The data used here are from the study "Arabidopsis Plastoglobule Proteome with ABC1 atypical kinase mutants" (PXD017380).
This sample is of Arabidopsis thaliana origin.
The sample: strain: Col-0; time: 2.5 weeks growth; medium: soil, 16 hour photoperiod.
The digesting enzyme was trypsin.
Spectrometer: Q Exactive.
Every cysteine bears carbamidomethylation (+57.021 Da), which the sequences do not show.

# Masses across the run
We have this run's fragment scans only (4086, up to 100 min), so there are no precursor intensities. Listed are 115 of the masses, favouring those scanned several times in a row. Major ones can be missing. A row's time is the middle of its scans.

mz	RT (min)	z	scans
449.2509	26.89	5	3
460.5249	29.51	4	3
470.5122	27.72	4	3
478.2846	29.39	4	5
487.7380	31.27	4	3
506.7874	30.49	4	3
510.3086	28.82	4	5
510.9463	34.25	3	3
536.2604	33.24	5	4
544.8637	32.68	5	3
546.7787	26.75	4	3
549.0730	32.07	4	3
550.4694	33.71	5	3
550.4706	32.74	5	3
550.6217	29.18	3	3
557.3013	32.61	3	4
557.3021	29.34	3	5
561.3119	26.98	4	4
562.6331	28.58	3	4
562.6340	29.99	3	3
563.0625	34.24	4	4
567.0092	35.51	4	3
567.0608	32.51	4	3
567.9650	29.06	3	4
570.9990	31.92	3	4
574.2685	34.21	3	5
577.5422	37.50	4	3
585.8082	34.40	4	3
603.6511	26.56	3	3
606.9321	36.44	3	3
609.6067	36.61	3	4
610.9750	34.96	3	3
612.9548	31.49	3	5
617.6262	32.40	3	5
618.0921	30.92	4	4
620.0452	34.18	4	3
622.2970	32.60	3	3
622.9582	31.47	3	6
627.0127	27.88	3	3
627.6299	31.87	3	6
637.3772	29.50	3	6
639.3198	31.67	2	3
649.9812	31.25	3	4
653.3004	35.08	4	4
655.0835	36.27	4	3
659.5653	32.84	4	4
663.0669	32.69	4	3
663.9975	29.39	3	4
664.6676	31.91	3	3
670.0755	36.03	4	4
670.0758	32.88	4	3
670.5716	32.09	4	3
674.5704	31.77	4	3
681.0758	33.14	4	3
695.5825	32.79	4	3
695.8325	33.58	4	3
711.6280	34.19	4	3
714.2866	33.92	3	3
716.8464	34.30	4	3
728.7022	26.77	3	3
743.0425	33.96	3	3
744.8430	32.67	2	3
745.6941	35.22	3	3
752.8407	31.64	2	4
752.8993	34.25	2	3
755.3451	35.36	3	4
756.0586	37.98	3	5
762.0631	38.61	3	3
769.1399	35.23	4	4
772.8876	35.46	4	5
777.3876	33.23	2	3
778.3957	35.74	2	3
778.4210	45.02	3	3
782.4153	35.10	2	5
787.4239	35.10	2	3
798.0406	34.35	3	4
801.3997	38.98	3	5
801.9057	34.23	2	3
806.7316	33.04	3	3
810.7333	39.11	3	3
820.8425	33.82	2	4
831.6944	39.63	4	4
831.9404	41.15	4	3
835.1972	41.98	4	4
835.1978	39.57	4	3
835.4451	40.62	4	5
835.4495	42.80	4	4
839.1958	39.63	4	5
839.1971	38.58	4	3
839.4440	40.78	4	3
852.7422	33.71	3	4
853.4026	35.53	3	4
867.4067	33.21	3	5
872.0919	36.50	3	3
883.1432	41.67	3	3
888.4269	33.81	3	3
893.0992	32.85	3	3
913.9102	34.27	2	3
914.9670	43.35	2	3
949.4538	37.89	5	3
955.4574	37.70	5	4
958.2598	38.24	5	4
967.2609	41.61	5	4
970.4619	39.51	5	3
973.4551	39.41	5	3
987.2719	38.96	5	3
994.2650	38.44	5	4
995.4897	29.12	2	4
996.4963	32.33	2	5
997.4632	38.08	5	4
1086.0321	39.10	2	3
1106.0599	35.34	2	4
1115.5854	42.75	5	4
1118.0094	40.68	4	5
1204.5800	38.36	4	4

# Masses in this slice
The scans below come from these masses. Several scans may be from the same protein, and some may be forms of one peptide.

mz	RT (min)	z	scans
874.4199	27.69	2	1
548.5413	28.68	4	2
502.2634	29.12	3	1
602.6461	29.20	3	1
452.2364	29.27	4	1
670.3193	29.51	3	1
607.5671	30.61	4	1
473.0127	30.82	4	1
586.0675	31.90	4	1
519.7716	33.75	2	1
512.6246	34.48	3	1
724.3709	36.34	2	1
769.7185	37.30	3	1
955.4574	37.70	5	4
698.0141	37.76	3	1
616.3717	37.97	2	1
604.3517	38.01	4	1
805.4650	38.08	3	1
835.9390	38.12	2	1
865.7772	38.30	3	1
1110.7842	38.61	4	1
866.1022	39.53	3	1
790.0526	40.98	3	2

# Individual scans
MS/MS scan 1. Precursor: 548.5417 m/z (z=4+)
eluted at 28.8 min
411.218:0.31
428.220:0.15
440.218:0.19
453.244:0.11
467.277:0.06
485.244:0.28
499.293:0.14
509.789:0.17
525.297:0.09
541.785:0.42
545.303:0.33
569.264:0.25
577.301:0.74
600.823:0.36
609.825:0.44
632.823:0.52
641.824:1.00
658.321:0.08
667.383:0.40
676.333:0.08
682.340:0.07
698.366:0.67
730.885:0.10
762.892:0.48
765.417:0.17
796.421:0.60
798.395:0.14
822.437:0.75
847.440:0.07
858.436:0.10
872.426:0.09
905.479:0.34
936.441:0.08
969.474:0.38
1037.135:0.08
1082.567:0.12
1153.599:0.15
Likeliest peptide: VKPSSPAELEALM(+15.99)GPKEYTK (98%)
Protein: Glycine cleavage system H protein 3, mitochondrial (GDH3, Q9LQL0)
Peak identities:
- y3+ +YTK, 411.218
- y6+ +PKE, 765.417
- y7+ +G, 822.437
- y8+ +M(+15.99), 969.474
- y8++, 485.244
- y9+ +L, 1082.567
- y9++, 541.785
- y10+ +A, 1153.599
- y10++, 577.301
- y11++ +E, 641.824
- y11+++, 428.220
- y12++ +L, 698.366
- y13++ +E, 762.892
- y14++ +A, 798.395
- b5+, 499.293
- b7+ +PA, 667.383
- b8+ +E, 796.421
- b19+++, 682.340
- y8-CH4SO+, 905.479
- y8-CH4SO++, 453.244
- y10-CH4SO++, 545.303
- y11-CH4SO++, 609.825
- y11-H2O++, 632.823
- y13-CH4SO++, 730.885
- int PSSPA, 440.218

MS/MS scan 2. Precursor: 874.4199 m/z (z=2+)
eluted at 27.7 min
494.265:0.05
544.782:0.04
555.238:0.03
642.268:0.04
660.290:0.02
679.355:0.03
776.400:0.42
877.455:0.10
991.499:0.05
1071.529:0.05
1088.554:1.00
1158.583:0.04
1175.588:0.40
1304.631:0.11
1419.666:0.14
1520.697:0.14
Likeliest peptide: LNTDESPNTPGQYGVR (99%)
Protein: Thioredoxin M2, chloroplastic (TRXM2, Q9SEU8)
Peak identities:
- y6+, 679.355
- y7+ +P, 776.400
- y8+ +T, 877.455
- y9+ +N, 991.499
- y10+ +P, 1088.554
- y10++, 544.782
- y11+ +S, 1175.588
- y12+ +E, 1304.631
- y13+ +D, 1419.666
- y14+ +T, 1520.697
- b6+, 660.290
- y10-NH3+, 1071.529
- b5-H2O+, 555.238
- b6-H2O+, 642.268

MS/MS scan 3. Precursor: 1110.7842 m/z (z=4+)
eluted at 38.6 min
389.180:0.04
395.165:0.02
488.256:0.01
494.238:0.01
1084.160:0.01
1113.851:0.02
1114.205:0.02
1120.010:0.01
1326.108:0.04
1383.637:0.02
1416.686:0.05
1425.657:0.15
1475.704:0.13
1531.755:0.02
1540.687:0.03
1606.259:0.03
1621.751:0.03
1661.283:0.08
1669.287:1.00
Likeliest peptide: no peptide assigned

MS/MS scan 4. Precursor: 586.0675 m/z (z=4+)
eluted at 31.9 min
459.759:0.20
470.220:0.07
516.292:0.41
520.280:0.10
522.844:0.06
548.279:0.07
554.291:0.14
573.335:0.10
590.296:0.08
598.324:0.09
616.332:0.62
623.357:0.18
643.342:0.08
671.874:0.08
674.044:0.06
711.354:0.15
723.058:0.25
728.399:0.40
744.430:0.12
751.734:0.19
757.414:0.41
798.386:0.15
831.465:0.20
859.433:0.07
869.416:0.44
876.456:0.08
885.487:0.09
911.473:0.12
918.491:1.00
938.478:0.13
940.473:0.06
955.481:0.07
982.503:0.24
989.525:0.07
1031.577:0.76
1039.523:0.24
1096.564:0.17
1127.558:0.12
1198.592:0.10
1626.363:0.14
Likeliest peptide: ASYLRYDLNTIISSKPKDEK (99%)
Protein: Oxygen-evolving enhancer protein 3-1, chloroplastic (PSBQ1, Q9XFT3)
Peak identities:
- y5+, 616.332
- y6+ +K, 744.430
- y7+ +S, 831.465
- y8+ +S, 918.491
- y9+ +I, 1031.577
- y9++, 516.292
- y11++ +TI, 623.357
- y17+++, 674.044
- y18+++ +Y, 728.399
- y19+++ +S, 757.414
- b7+, 869.416
- b8+ +L, 982.503
- y5-H2O+, 598.324
- y12-NH3++, 671.874
- b10-H2O++, 590.296

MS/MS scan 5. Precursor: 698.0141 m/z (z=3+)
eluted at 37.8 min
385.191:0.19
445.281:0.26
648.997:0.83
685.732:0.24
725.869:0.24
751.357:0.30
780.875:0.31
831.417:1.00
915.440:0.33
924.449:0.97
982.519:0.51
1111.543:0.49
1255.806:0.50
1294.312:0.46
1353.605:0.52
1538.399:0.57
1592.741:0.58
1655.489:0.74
Likeliest peptide: FPWTYSAKETCYLLQGK (90%)
Protein: (S)-ureidoglycine aminohydrolase cupin domain-containing protein (AXX17_At4g11540, A0A178V5V4)
Peak identities:
- y4+, 445.281
- y8+, 982.519
- y9+ +E, 1111.543
- y13++, 780.875
- y14++ +T, 831.417
- y15++ +W, 924.449
- y15-H2O++, 915.440
- b11-H2O+, 1353.605

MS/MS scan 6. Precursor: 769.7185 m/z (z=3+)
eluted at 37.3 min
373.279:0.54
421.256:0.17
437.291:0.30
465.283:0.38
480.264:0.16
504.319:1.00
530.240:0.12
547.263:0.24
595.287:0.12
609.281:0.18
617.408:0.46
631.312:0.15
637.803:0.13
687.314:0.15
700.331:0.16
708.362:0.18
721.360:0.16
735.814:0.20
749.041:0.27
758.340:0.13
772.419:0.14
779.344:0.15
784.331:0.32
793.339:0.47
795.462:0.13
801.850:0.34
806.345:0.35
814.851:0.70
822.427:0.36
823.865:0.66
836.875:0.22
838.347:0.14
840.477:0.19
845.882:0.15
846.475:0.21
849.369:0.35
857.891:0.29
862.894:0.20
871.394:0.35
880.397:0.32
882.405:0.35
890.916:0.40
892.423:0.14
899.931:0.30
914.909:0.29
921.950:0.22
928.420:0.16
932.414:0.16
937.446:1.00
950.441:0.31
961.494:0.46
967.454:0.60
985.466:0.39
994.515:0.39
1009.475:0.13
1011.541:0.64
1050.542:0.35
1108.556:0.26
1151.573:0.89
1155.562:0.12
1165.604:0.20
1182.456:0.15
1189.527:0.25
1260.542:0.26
Likeliest peptide: IITHPNFNGNTLDNDIMLIK with an aluminium ion in place of three protons (+23.958 Da) (unlocalised) (40%)
Protein: Trypsin (P00761, Sus scrofa), a common contaminant, if the peptide is right
Peak identities:
- y3+ +LIK, 373.279
- y4+ +M, 504.319
- y5+ +I, 617.408
- y7+ +ND, 846.475
- y8+ +D(+23.96), 985.466
- y16++, 921.950
- b4+, 465.283
- b9+, 994.515
- b10+ +N, 1108.556
- b15++, 845.882
- y8-H2O+, 967.454
- b14-H2O++, 779.344
- b15-H2O++, 836.875
- a4+, 437.291
- int PNFNG, 530.240

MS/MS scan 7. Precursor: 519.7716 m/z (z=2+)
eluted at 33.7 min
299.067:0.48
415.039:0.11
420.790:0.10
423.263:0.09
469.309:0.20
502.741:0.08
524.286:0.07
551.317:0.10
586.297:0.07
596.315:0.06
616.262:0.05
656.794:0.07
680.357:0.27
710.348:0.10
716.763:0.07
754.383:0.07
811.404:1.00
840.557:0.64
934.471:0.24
Likeliest peptide: NLMEQLYK (90%)
Protein: Thioredoxin O1, mitochondrial (At2g35010, O64764)
Peak identities:
- y3+ +LYK, 423.263
- y4+ +Q, 551.317
- y5+ +E, 680.357
- y6+ +M, 811.404

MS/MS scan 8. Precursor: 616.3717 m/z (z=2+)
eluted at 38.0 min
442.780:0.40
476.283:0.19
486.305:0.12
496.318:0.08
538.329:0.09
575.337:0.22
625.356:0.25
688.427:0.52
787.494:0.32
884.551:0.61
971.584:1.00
Likeliest peptide: FISPVIVELSK (99%)
Protein: Thioredoxin O1, mitochondrial (At2g35010, O64764)
Peak identities:
- y5+, 575.337
- y6+ +I, 688.427
- y7+ +V, 787.494
- y8+ +P, 884.551
- y8++, 442.780
- y9+ +S, 971.584
- int PVIVE, 538.329

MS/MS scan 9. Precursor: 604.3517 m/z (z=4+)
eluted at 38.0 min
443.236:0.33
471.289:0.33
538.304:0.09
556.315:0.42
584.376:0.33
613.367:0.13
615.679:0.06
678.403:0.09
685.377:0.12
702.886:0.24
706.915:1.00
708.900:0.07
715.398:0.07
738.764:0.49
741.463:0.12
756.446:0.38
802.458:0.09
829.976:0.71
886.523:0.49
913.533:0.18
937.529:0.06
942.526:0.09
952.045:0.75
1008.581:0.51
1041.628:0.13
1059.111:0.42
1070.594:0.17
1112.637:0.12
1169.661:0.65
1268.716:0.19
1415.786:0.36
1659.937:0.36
Likeliest peptide: SIPTIMIFVGGEKKDTIIGAVPK (99%)
Protein: Thioredoxin M2, chloroplastic (TRXM2, Q9SEU8)
Peak identities:
- y5+, 471.289
- y6+ +I, 584.376
- y9+ +DTI, 913.533
- y10+ +K, 1041.628
- y13++ +GEK, 678.403
- y14++ +G, 706.915
- y16++ +FV, 829.976
- y17++ +I, 886.523
- y18++ +M, 952.045
- y19++ +I, 1008.581
- y20++ +T, 1059.111
- y21+++ +P, 738.764
- b7+, 756.446
- int PTIM, 443.236
- int PTIMI, 556.315

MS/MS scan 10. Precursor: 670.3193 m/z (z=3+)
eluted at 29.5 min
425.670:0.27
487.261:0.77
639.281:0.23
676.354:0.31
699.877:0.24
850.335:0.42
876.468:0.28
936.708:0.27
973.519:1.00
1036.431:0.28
Likeliest peptide: M(+15.99)SKNEEDVSPSLEGLTEK (60%)
Protein: Probable steroid-binding protein 3 (MP3, Q9SK39), if the peptide is right
Peak identities:
- y6+, 676.354
- y8+ +SL, 876.468
- y9+ +P, 973.519
- y9++, 487.261
- b7+, 850.335
- b7++, 425.670
- b9+ +VS, 1036.431

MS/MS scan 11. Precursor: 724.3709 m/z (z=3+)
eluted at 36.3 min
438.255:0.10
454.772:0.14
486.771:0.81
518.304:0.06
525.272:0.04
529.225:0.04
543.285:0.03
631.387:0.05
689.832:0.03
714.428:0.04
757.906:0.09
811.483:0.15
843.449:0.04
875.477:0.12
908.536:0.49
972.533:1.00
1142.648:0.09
Likeliest peptide: GWDQGILGSDGIPPM(+15.99)LTGGKR (90%)
Protein: Peptidyl-prolyl cis-trans isomerase FKBP13, chloroplastic (FKBP13, Q9SCY2)
Peak identities:
- y5+, 518.304
- y6+ +L, 631.387
- y8+ +PM(+15.99), 875.477
- y9+ +P, 972.533
- y9++, 486.771
- y11+ +GI, 1142.648
- y15++, 757.906
- y7-CH4SO+, 714.428
- y8-CH4SO+, 811.483
- y9-CH4SO+, 908.536
- y9-CH4SO++, 454.772

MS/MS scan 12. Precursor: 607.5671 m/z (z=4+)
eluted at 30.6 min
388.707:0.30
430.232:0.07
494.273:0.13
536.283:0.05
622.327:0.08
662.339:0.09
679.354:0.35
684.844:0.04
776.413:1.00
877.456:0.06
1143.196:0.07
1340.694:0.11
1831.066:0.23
Against scan 2, this peptide measures about 679.41 Da heavier. Recurring here: scan 2's y6+, y7+ and y8+.
Likeliest peptide: IKFYKLNTDESPNTPGQYGVR (90%)
Protein: Thioredoxin M2, chloroplastic (TRXM2, Q9SEU8)
Peak identities:
- y4+, 494.273
- y5+ +Q, 622.327
- y6+ +G, 679.354
- y7+ +P, 776.413
- y7++, 388.707
- y8+ +T, 877.456

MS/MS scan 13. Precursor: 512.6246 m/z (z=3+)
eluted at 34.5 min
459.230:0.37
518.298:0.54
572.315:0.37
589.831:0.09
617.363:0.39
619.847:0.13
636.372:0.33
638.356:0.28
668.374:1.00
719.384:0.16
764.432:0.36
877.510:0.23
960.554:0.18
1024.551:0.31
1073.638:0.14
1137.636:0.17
Likeliest peptide: SIPTIM(+15.99)IFVGGEKK (99%)
Protein: Thioredoxin M2, chloroplastic (TRXM2, Q9SEU8)
Peak identities:
- y5+, 518.298
- y6+ +V, 617.363
- y7+ +F, 764.432
- y8+ +I, 877.510
- y9+ +M(+15.99), 1024.551
- y10+ +I, 1137.636
- y11++ +T, 619.847
- y12++ +P, 668.374
- y9-CH4SO+, 960.554
- y10-CH4SO+, 1073.638
- y12-CH4SO++, 636.372
- int PTIM(+15.99), 459.230
- int PTIM(+15.99)I, 572.315
- int PTIM(+15.99)IF, 719.384

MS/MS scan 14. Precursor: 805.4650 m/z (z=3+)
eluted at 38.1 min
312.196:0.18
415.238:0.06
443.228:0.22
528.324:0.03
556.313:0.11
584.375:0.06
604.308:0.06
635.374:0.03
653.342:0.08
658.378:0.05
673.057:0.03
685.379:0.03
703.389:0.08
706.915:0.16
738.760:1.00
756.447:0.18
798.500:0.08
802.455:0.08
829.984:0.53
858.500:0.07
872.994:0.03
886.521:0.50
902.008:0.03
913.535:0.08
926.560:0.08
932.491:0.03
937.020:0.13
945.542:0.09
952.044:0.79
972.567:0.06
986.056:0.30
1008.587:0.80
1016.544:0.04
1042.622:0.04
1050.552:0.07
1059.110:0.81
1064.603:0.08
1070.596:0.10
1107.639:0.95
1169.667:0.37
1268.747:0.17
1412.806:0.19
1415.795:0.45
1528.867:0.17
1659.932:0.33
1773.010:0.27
Same neutral mass as scan 9, at another charge and at about the same time. Recurring here: scan 9's y9+, y14++, y16++, y17++, y18++, y19++, y20++ and y21+++.
Likeliest peptide: SIPTIMIFVGGEKKDTIIGAVPK (90%)
Protein: Thioredoxin M2, chloroplastic (TRXM2, Q9SEU8)
Peak identities:
- y6+, 584.375
- y8+ +TI, 798.500
- y9+ +D, 913.535
- y14+, 1412.806
- y14++, 706.915
- y16++ +FV, 829.984
- y17++ +I, 886.521
- y18++ +M, 952.044
- y19++ +I, 1008.587
- y20++ +T, 1059.110
- y21++ +P, 1107.639
- y21+++, 738.760
- b7+, 756.447
- int PTIMIF, 703.389

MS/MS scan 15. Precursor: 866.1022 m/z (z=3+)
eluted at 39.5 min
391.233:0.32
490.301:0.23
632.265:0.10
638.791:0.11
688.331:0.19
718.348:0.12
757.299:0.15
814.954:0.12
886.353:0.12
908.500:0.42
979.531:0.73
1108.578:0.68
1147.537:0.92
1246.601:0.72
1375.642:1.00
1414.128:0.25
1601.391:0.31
Likeliest peptide: VKVYPN(+0.98)GSDEGVEIEAGDFVVFPK (75%)
Protein: (S)-ureidoglycine aminohydrolase cupin domain-containing protein (AXX17_At4g11540, A0A178V5V4), if the peptide is right
Peak identities:
- y3+ +FPK, 391.233
- y8+, 908.500
- y9+ +A, 979.531
- y10+ +E, 1108.578
- b4+, 490.301
- b11+, 1147.537
- b12+ +V, 1246.601
- b13+ +E, 1375.642
- b13++, 688.331

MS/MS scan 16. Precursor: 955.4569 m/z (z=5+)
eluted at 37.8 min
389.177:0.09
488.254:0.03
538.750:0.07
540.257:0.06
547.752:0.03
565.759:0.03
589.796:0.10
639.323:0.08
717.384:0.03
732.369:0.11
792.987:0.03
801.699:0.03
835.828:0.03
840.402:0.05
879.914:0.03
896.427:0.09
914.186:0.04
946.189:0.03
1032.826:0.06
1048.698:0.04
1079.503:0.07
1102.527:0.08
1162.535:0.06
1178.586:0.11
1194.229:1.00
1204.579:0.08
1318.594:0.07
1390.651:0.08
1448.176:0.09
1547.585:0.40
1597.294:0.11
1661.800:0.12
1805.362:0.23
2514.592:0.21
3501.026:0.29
Likeliest peptide: no confident match

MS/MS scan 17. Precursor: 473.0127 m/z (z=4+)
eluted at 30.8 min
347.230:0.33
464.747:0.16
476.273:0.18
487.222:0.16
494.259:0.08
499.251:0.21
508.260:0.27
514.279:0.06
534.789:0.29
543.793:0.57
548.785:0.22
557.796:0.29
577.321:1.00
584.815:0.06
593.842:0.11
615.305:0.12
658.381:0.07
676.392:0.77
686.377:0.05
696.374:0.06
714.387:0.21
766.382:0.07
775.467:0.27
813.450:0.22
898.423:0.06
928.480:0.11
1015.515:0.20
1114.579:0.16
Likeliest peptide: KNEDKVVDSVVVTELSK (99%)
Protein: CDGSH iron-sulfur domain-containing protein NEET (NEET, Q9FLI7)
Peak identities:
- y3+ +LSK, 347.230
- y4+ +E, 476.273
- y5+ +T, 577.321
- y6+ +V, 676.392
- y7+ +V, 775.467
- b4+, 487.222
- b5+ +K, 615.305
- b6+ +V, 714.387
- b7+ +V, 813.450
- b8+ +D, 928.480
- b8++, 464.747
- b9+ +S, 1015.515
- b9++, 508.260
- b10+ +V, 1114.579
- b10++, 557.796
- y6-H2O+, 658.381
- b6-H2O+, 696.374
- b9-H2O++, 499.251
- b10-H2O++, 548.785

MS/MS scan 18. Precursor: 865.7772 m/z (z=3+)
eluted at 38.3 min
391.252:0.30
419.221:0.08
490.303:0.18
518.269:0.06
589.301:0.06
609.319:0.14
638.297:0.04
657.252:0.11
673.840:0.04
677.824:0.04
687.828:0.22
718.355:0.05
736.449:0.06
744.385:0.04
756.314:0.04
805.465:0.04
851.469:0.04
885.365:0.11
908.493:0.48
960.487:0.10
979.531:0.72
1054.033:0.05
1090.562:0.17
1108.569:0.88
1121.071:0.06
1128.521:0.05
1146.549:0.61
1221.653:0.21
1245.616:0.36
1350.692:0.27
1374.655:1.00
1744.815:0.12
Likeliest peptide: VKVYPNGSDEGVEIEAGDFVVFPK (90%)
Protein: (S)-ureidoglycine aminohydrolase cupin domain-containing protein (AXX17_At4g11540, A0A178V5V4)
Peak identities:
- y6+, 736.449
- y7+ +D, 851.469
- y8+ +G, 908.493
- y9+ +A, 979.531
- y10+ +E, 1108.569
- y11+ +I, 1221.653
- y12+ +E, 1350.692
- b4+, 490.303
- b9+, 960.487
- b11+ +EG, 1146.549
- b12+ +V, 1245.616
- b13+ +E, 1374.655
- b13++, 687.828
- b14++ +I, 744.385
- b17+ +EAG, 1744.815
- y10-H2O+, 1090.562
- b11-H2O+, 1128.521

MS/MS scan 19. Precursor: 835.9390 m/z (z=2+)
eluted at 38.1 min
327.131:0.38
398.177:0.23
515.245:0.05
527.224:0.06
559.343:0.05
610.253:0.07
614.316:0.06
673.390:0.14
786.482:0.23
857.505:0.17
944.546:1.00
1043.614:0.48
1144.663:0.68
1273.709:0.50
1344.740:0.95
Likeliest peptide: YYAETVSALNEVLAK (99%)
Protein: Oxygen-evolving enhancer protein 3-1, chloroplastic (PSBQ1, Q9XFT3)
Peak identities:
- y5+, 559.343
- y6+ +N, 673.390
- y7+ +L, 786.482
- y8+ +A, 857.505
- y9+ +S, 944.546
- y10+ +V, 1043.614
- y11+ +T, 1144.663
- y12+ +E, 1273.709
- y13+ +A, 1344.740
- b2+ +YY, 327.131
- b3+ +A, 398.177
- b4+ +E, 527.224
- b5-H2O+, 610.253

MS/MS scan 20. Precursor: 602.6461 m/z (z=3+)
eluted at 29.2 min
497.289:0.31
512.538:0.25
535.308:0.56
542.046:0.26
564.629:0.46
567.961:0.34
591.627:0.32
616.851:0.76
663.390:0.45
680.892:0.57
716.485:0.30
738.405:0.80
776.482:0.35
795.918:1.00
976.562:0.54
Likeliest peptide: NTDDKAGQEALKNVFR (99%)
Protein: Succinate dehydrogenase subunit 5, mitochondrial (SDH5, Q9SX77)
Peak identities:
- y5+, 663.390
- y6+ +L, 776.482
- y8+ +EA, 976.562
- y12++, 680.892
- y13++ +D, 738.405
- y14++ +D, 795.918
- y15+++ +T, 564.629

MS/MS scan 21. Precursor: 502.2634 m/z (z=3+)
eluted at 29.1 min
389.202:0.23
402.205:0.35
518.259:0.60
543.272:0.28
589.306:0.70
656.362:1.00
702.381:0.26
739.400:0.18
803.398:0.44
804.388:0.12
Likeliest peptide: KGDLELM(+15.99)LAEANGK (90%)
Protein: Glutaredoxin-C5, chloroplastic (GRXC5, Q8GWS0)
Peak identities:
- y5+, 518.259
- y7+ +LA, 702.381
- b6+, 656.362
- b7+ +M(+15.99), 803.398
- b7++, 402.205
- b7-CH4SO+, 739.400

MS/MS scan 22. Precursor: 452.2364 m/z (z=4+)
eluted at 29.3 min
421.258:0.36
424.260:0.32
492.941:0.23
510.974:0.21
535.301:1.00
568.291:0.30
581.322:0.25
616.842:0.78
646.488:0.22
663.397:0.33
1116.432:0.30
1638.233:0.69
Likeliest peptide: NTDDKAGQEALKNVFR (90%)
Protein: Succinate dehydrogenase subunit 5, mitochondrial (SDH5, Q9SX77)
Peak identities:
- y3+ +VFR, 421.258
- y4+ +N, 535.301
- y5+ +K, 663.397
- y7++ +AL, 424.260
- y10++ +GQE, 581.322
- y11++ +A, 616.842

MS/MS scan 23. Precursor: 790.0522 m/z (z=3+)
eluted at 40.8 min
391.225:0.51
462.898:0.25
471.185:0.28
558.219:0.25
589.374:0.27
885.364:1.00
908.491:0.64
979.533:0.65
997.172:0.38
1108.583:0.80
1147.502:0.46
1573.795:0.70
Relative to scan 18, the neutral mass is about 227.17 Da lighter. Recurring here: that scan's y8+, y9+ and y10+. Moved by the same mass: scan 18's b13+ to 1147.502 (b11+ here).
Likeliest peptide: VYPNGSDEGVEIEAGDFVVFPK (60%)
Protein: (S)-ureidoglycine aminohydrolase cupin domain-containing protein (AXX17_At4g11540, A0A178V5V4), if the peptide is right
Peak identities:
- y5+, 589.374
- y8+ +GDF, 908.491
- y9+ +A, 979.533
- y10+ +E, 1108.583
- b11+, 1147.502
- int PNGSD, 471.185

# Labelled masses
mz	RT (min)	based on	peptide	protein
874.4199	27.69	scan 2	LNTDESPNTPGQYGVR	TRXM2
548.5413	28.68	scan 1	VKPSSPAELEALM(+15.99)GPKEYTK	GDH3
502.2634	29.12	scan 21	KGDLELM(+15.99)LAEANGK	GRXC5
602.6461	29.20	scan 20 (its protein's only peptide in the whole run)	NTDDKAGQEALKNVFR	SDH5 (rests on one peptide)
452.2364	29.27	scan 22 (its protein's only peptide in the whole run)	NTDDKAGQEALKNVFR	SDH5 (rests on one peptide)
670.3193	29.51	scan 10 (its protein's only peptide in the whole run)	M(+15.99)SKNEEDVSPSLEGLTEK (uncertain)	MP3, if the peptide is right (rests on one peptide)
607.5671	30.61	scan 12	IKFYKLNTDESPNTPGQYGVR	TRXM2
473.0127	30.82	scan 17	KNEDKVVDSVVVTELSK	NEET
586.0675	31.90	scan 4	ASYLRYDLNTIISSKPKDEK	PSBQ1
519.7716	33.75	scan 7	NLMEQLYK	At2g35010
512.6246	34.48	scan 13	SIPTIM(+15.99)IFVGGEKK	TRXM2
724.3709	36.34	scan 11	GWDQGILGSDGIPPM(+15.99)LTGGKR	FKBP13
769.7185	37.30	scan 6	IITHPNFNGNTLDNDIMLIK with an aluminium ion in place of three protons (+23.958 Da) (unlocalised) (only a guess)	Trypsin (P00761) of Sus scrofa, a contaminant, if the peptide is right
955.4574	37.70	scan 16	not assigned	-
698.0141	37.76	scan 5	FPWTYSAKETCYLLQGK	(S)-ureidoglycine aminohydrolase cupin domain-containing protein (A0A178V5V4)
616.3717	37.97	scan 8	FISPVIVELSK	At2g35010
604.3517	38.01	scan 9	SIPTIMIFVGGEKKDTIIGAVPK	TRXM2
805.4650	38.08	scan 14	SIPTIMIFVGGEKKDTIIGAVPK	TRXM2
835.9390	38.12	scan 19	YYAETVSALNEVLAK	PSBQ1
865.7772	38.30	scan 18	VKVYPNGSDEGVEIEAGDFVVFPK	(S)-ureidoglycine aminohydrolase cupin domain-containing protein (A0A178V5V4)
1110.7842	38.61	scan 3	not assigned	-
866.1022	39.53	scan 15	VKVYPN(+0.98)GSDEGVEIEAGDFVVFPK (uncertain)	(S)-ureidoglycine aminohydrolase cupin domain-containing protein (A0A178V5V4), if the peptide is right
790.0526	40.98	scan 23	VYPNGSDEGVEIEAGDFVVFPK (uncertain)	(S)-ureidoglycine aminohydrolase cupin domain-containing protein (A0A178V5V4), if the peptide is right

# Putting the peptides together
- Scans 2, 9, 12, 13 and 14: 4 peptides of Thioredoxin M2, chloroplastic (TRXM2, Q9SEU8). These scans cover residues 131-174 of its 186 residues.
- Scans 4 and 19: 2 peptides of Oxygen-evolving enhancer protein 3-1, chloroplastic (PSBQ1, Q9XFT3). These scans cover residues 157-176 and 208-222 of its 224 residues.
- Scans 5 and 18: 2 peptides of (S)-ureidoglycine aminohydrolase cupin domain-containing protein (AXX17_At4g11540, A0A178V5V4). These scans cover residues 77-117 of its 136 residues. Scans 15 and 23 may belong here too.
- Scans 7 and 8: 2 peptides of Thioredoxin O1, mitochondrial (At2g35010, O64764). These scans cover residues 123-133 and 187-194 of its 194 residues.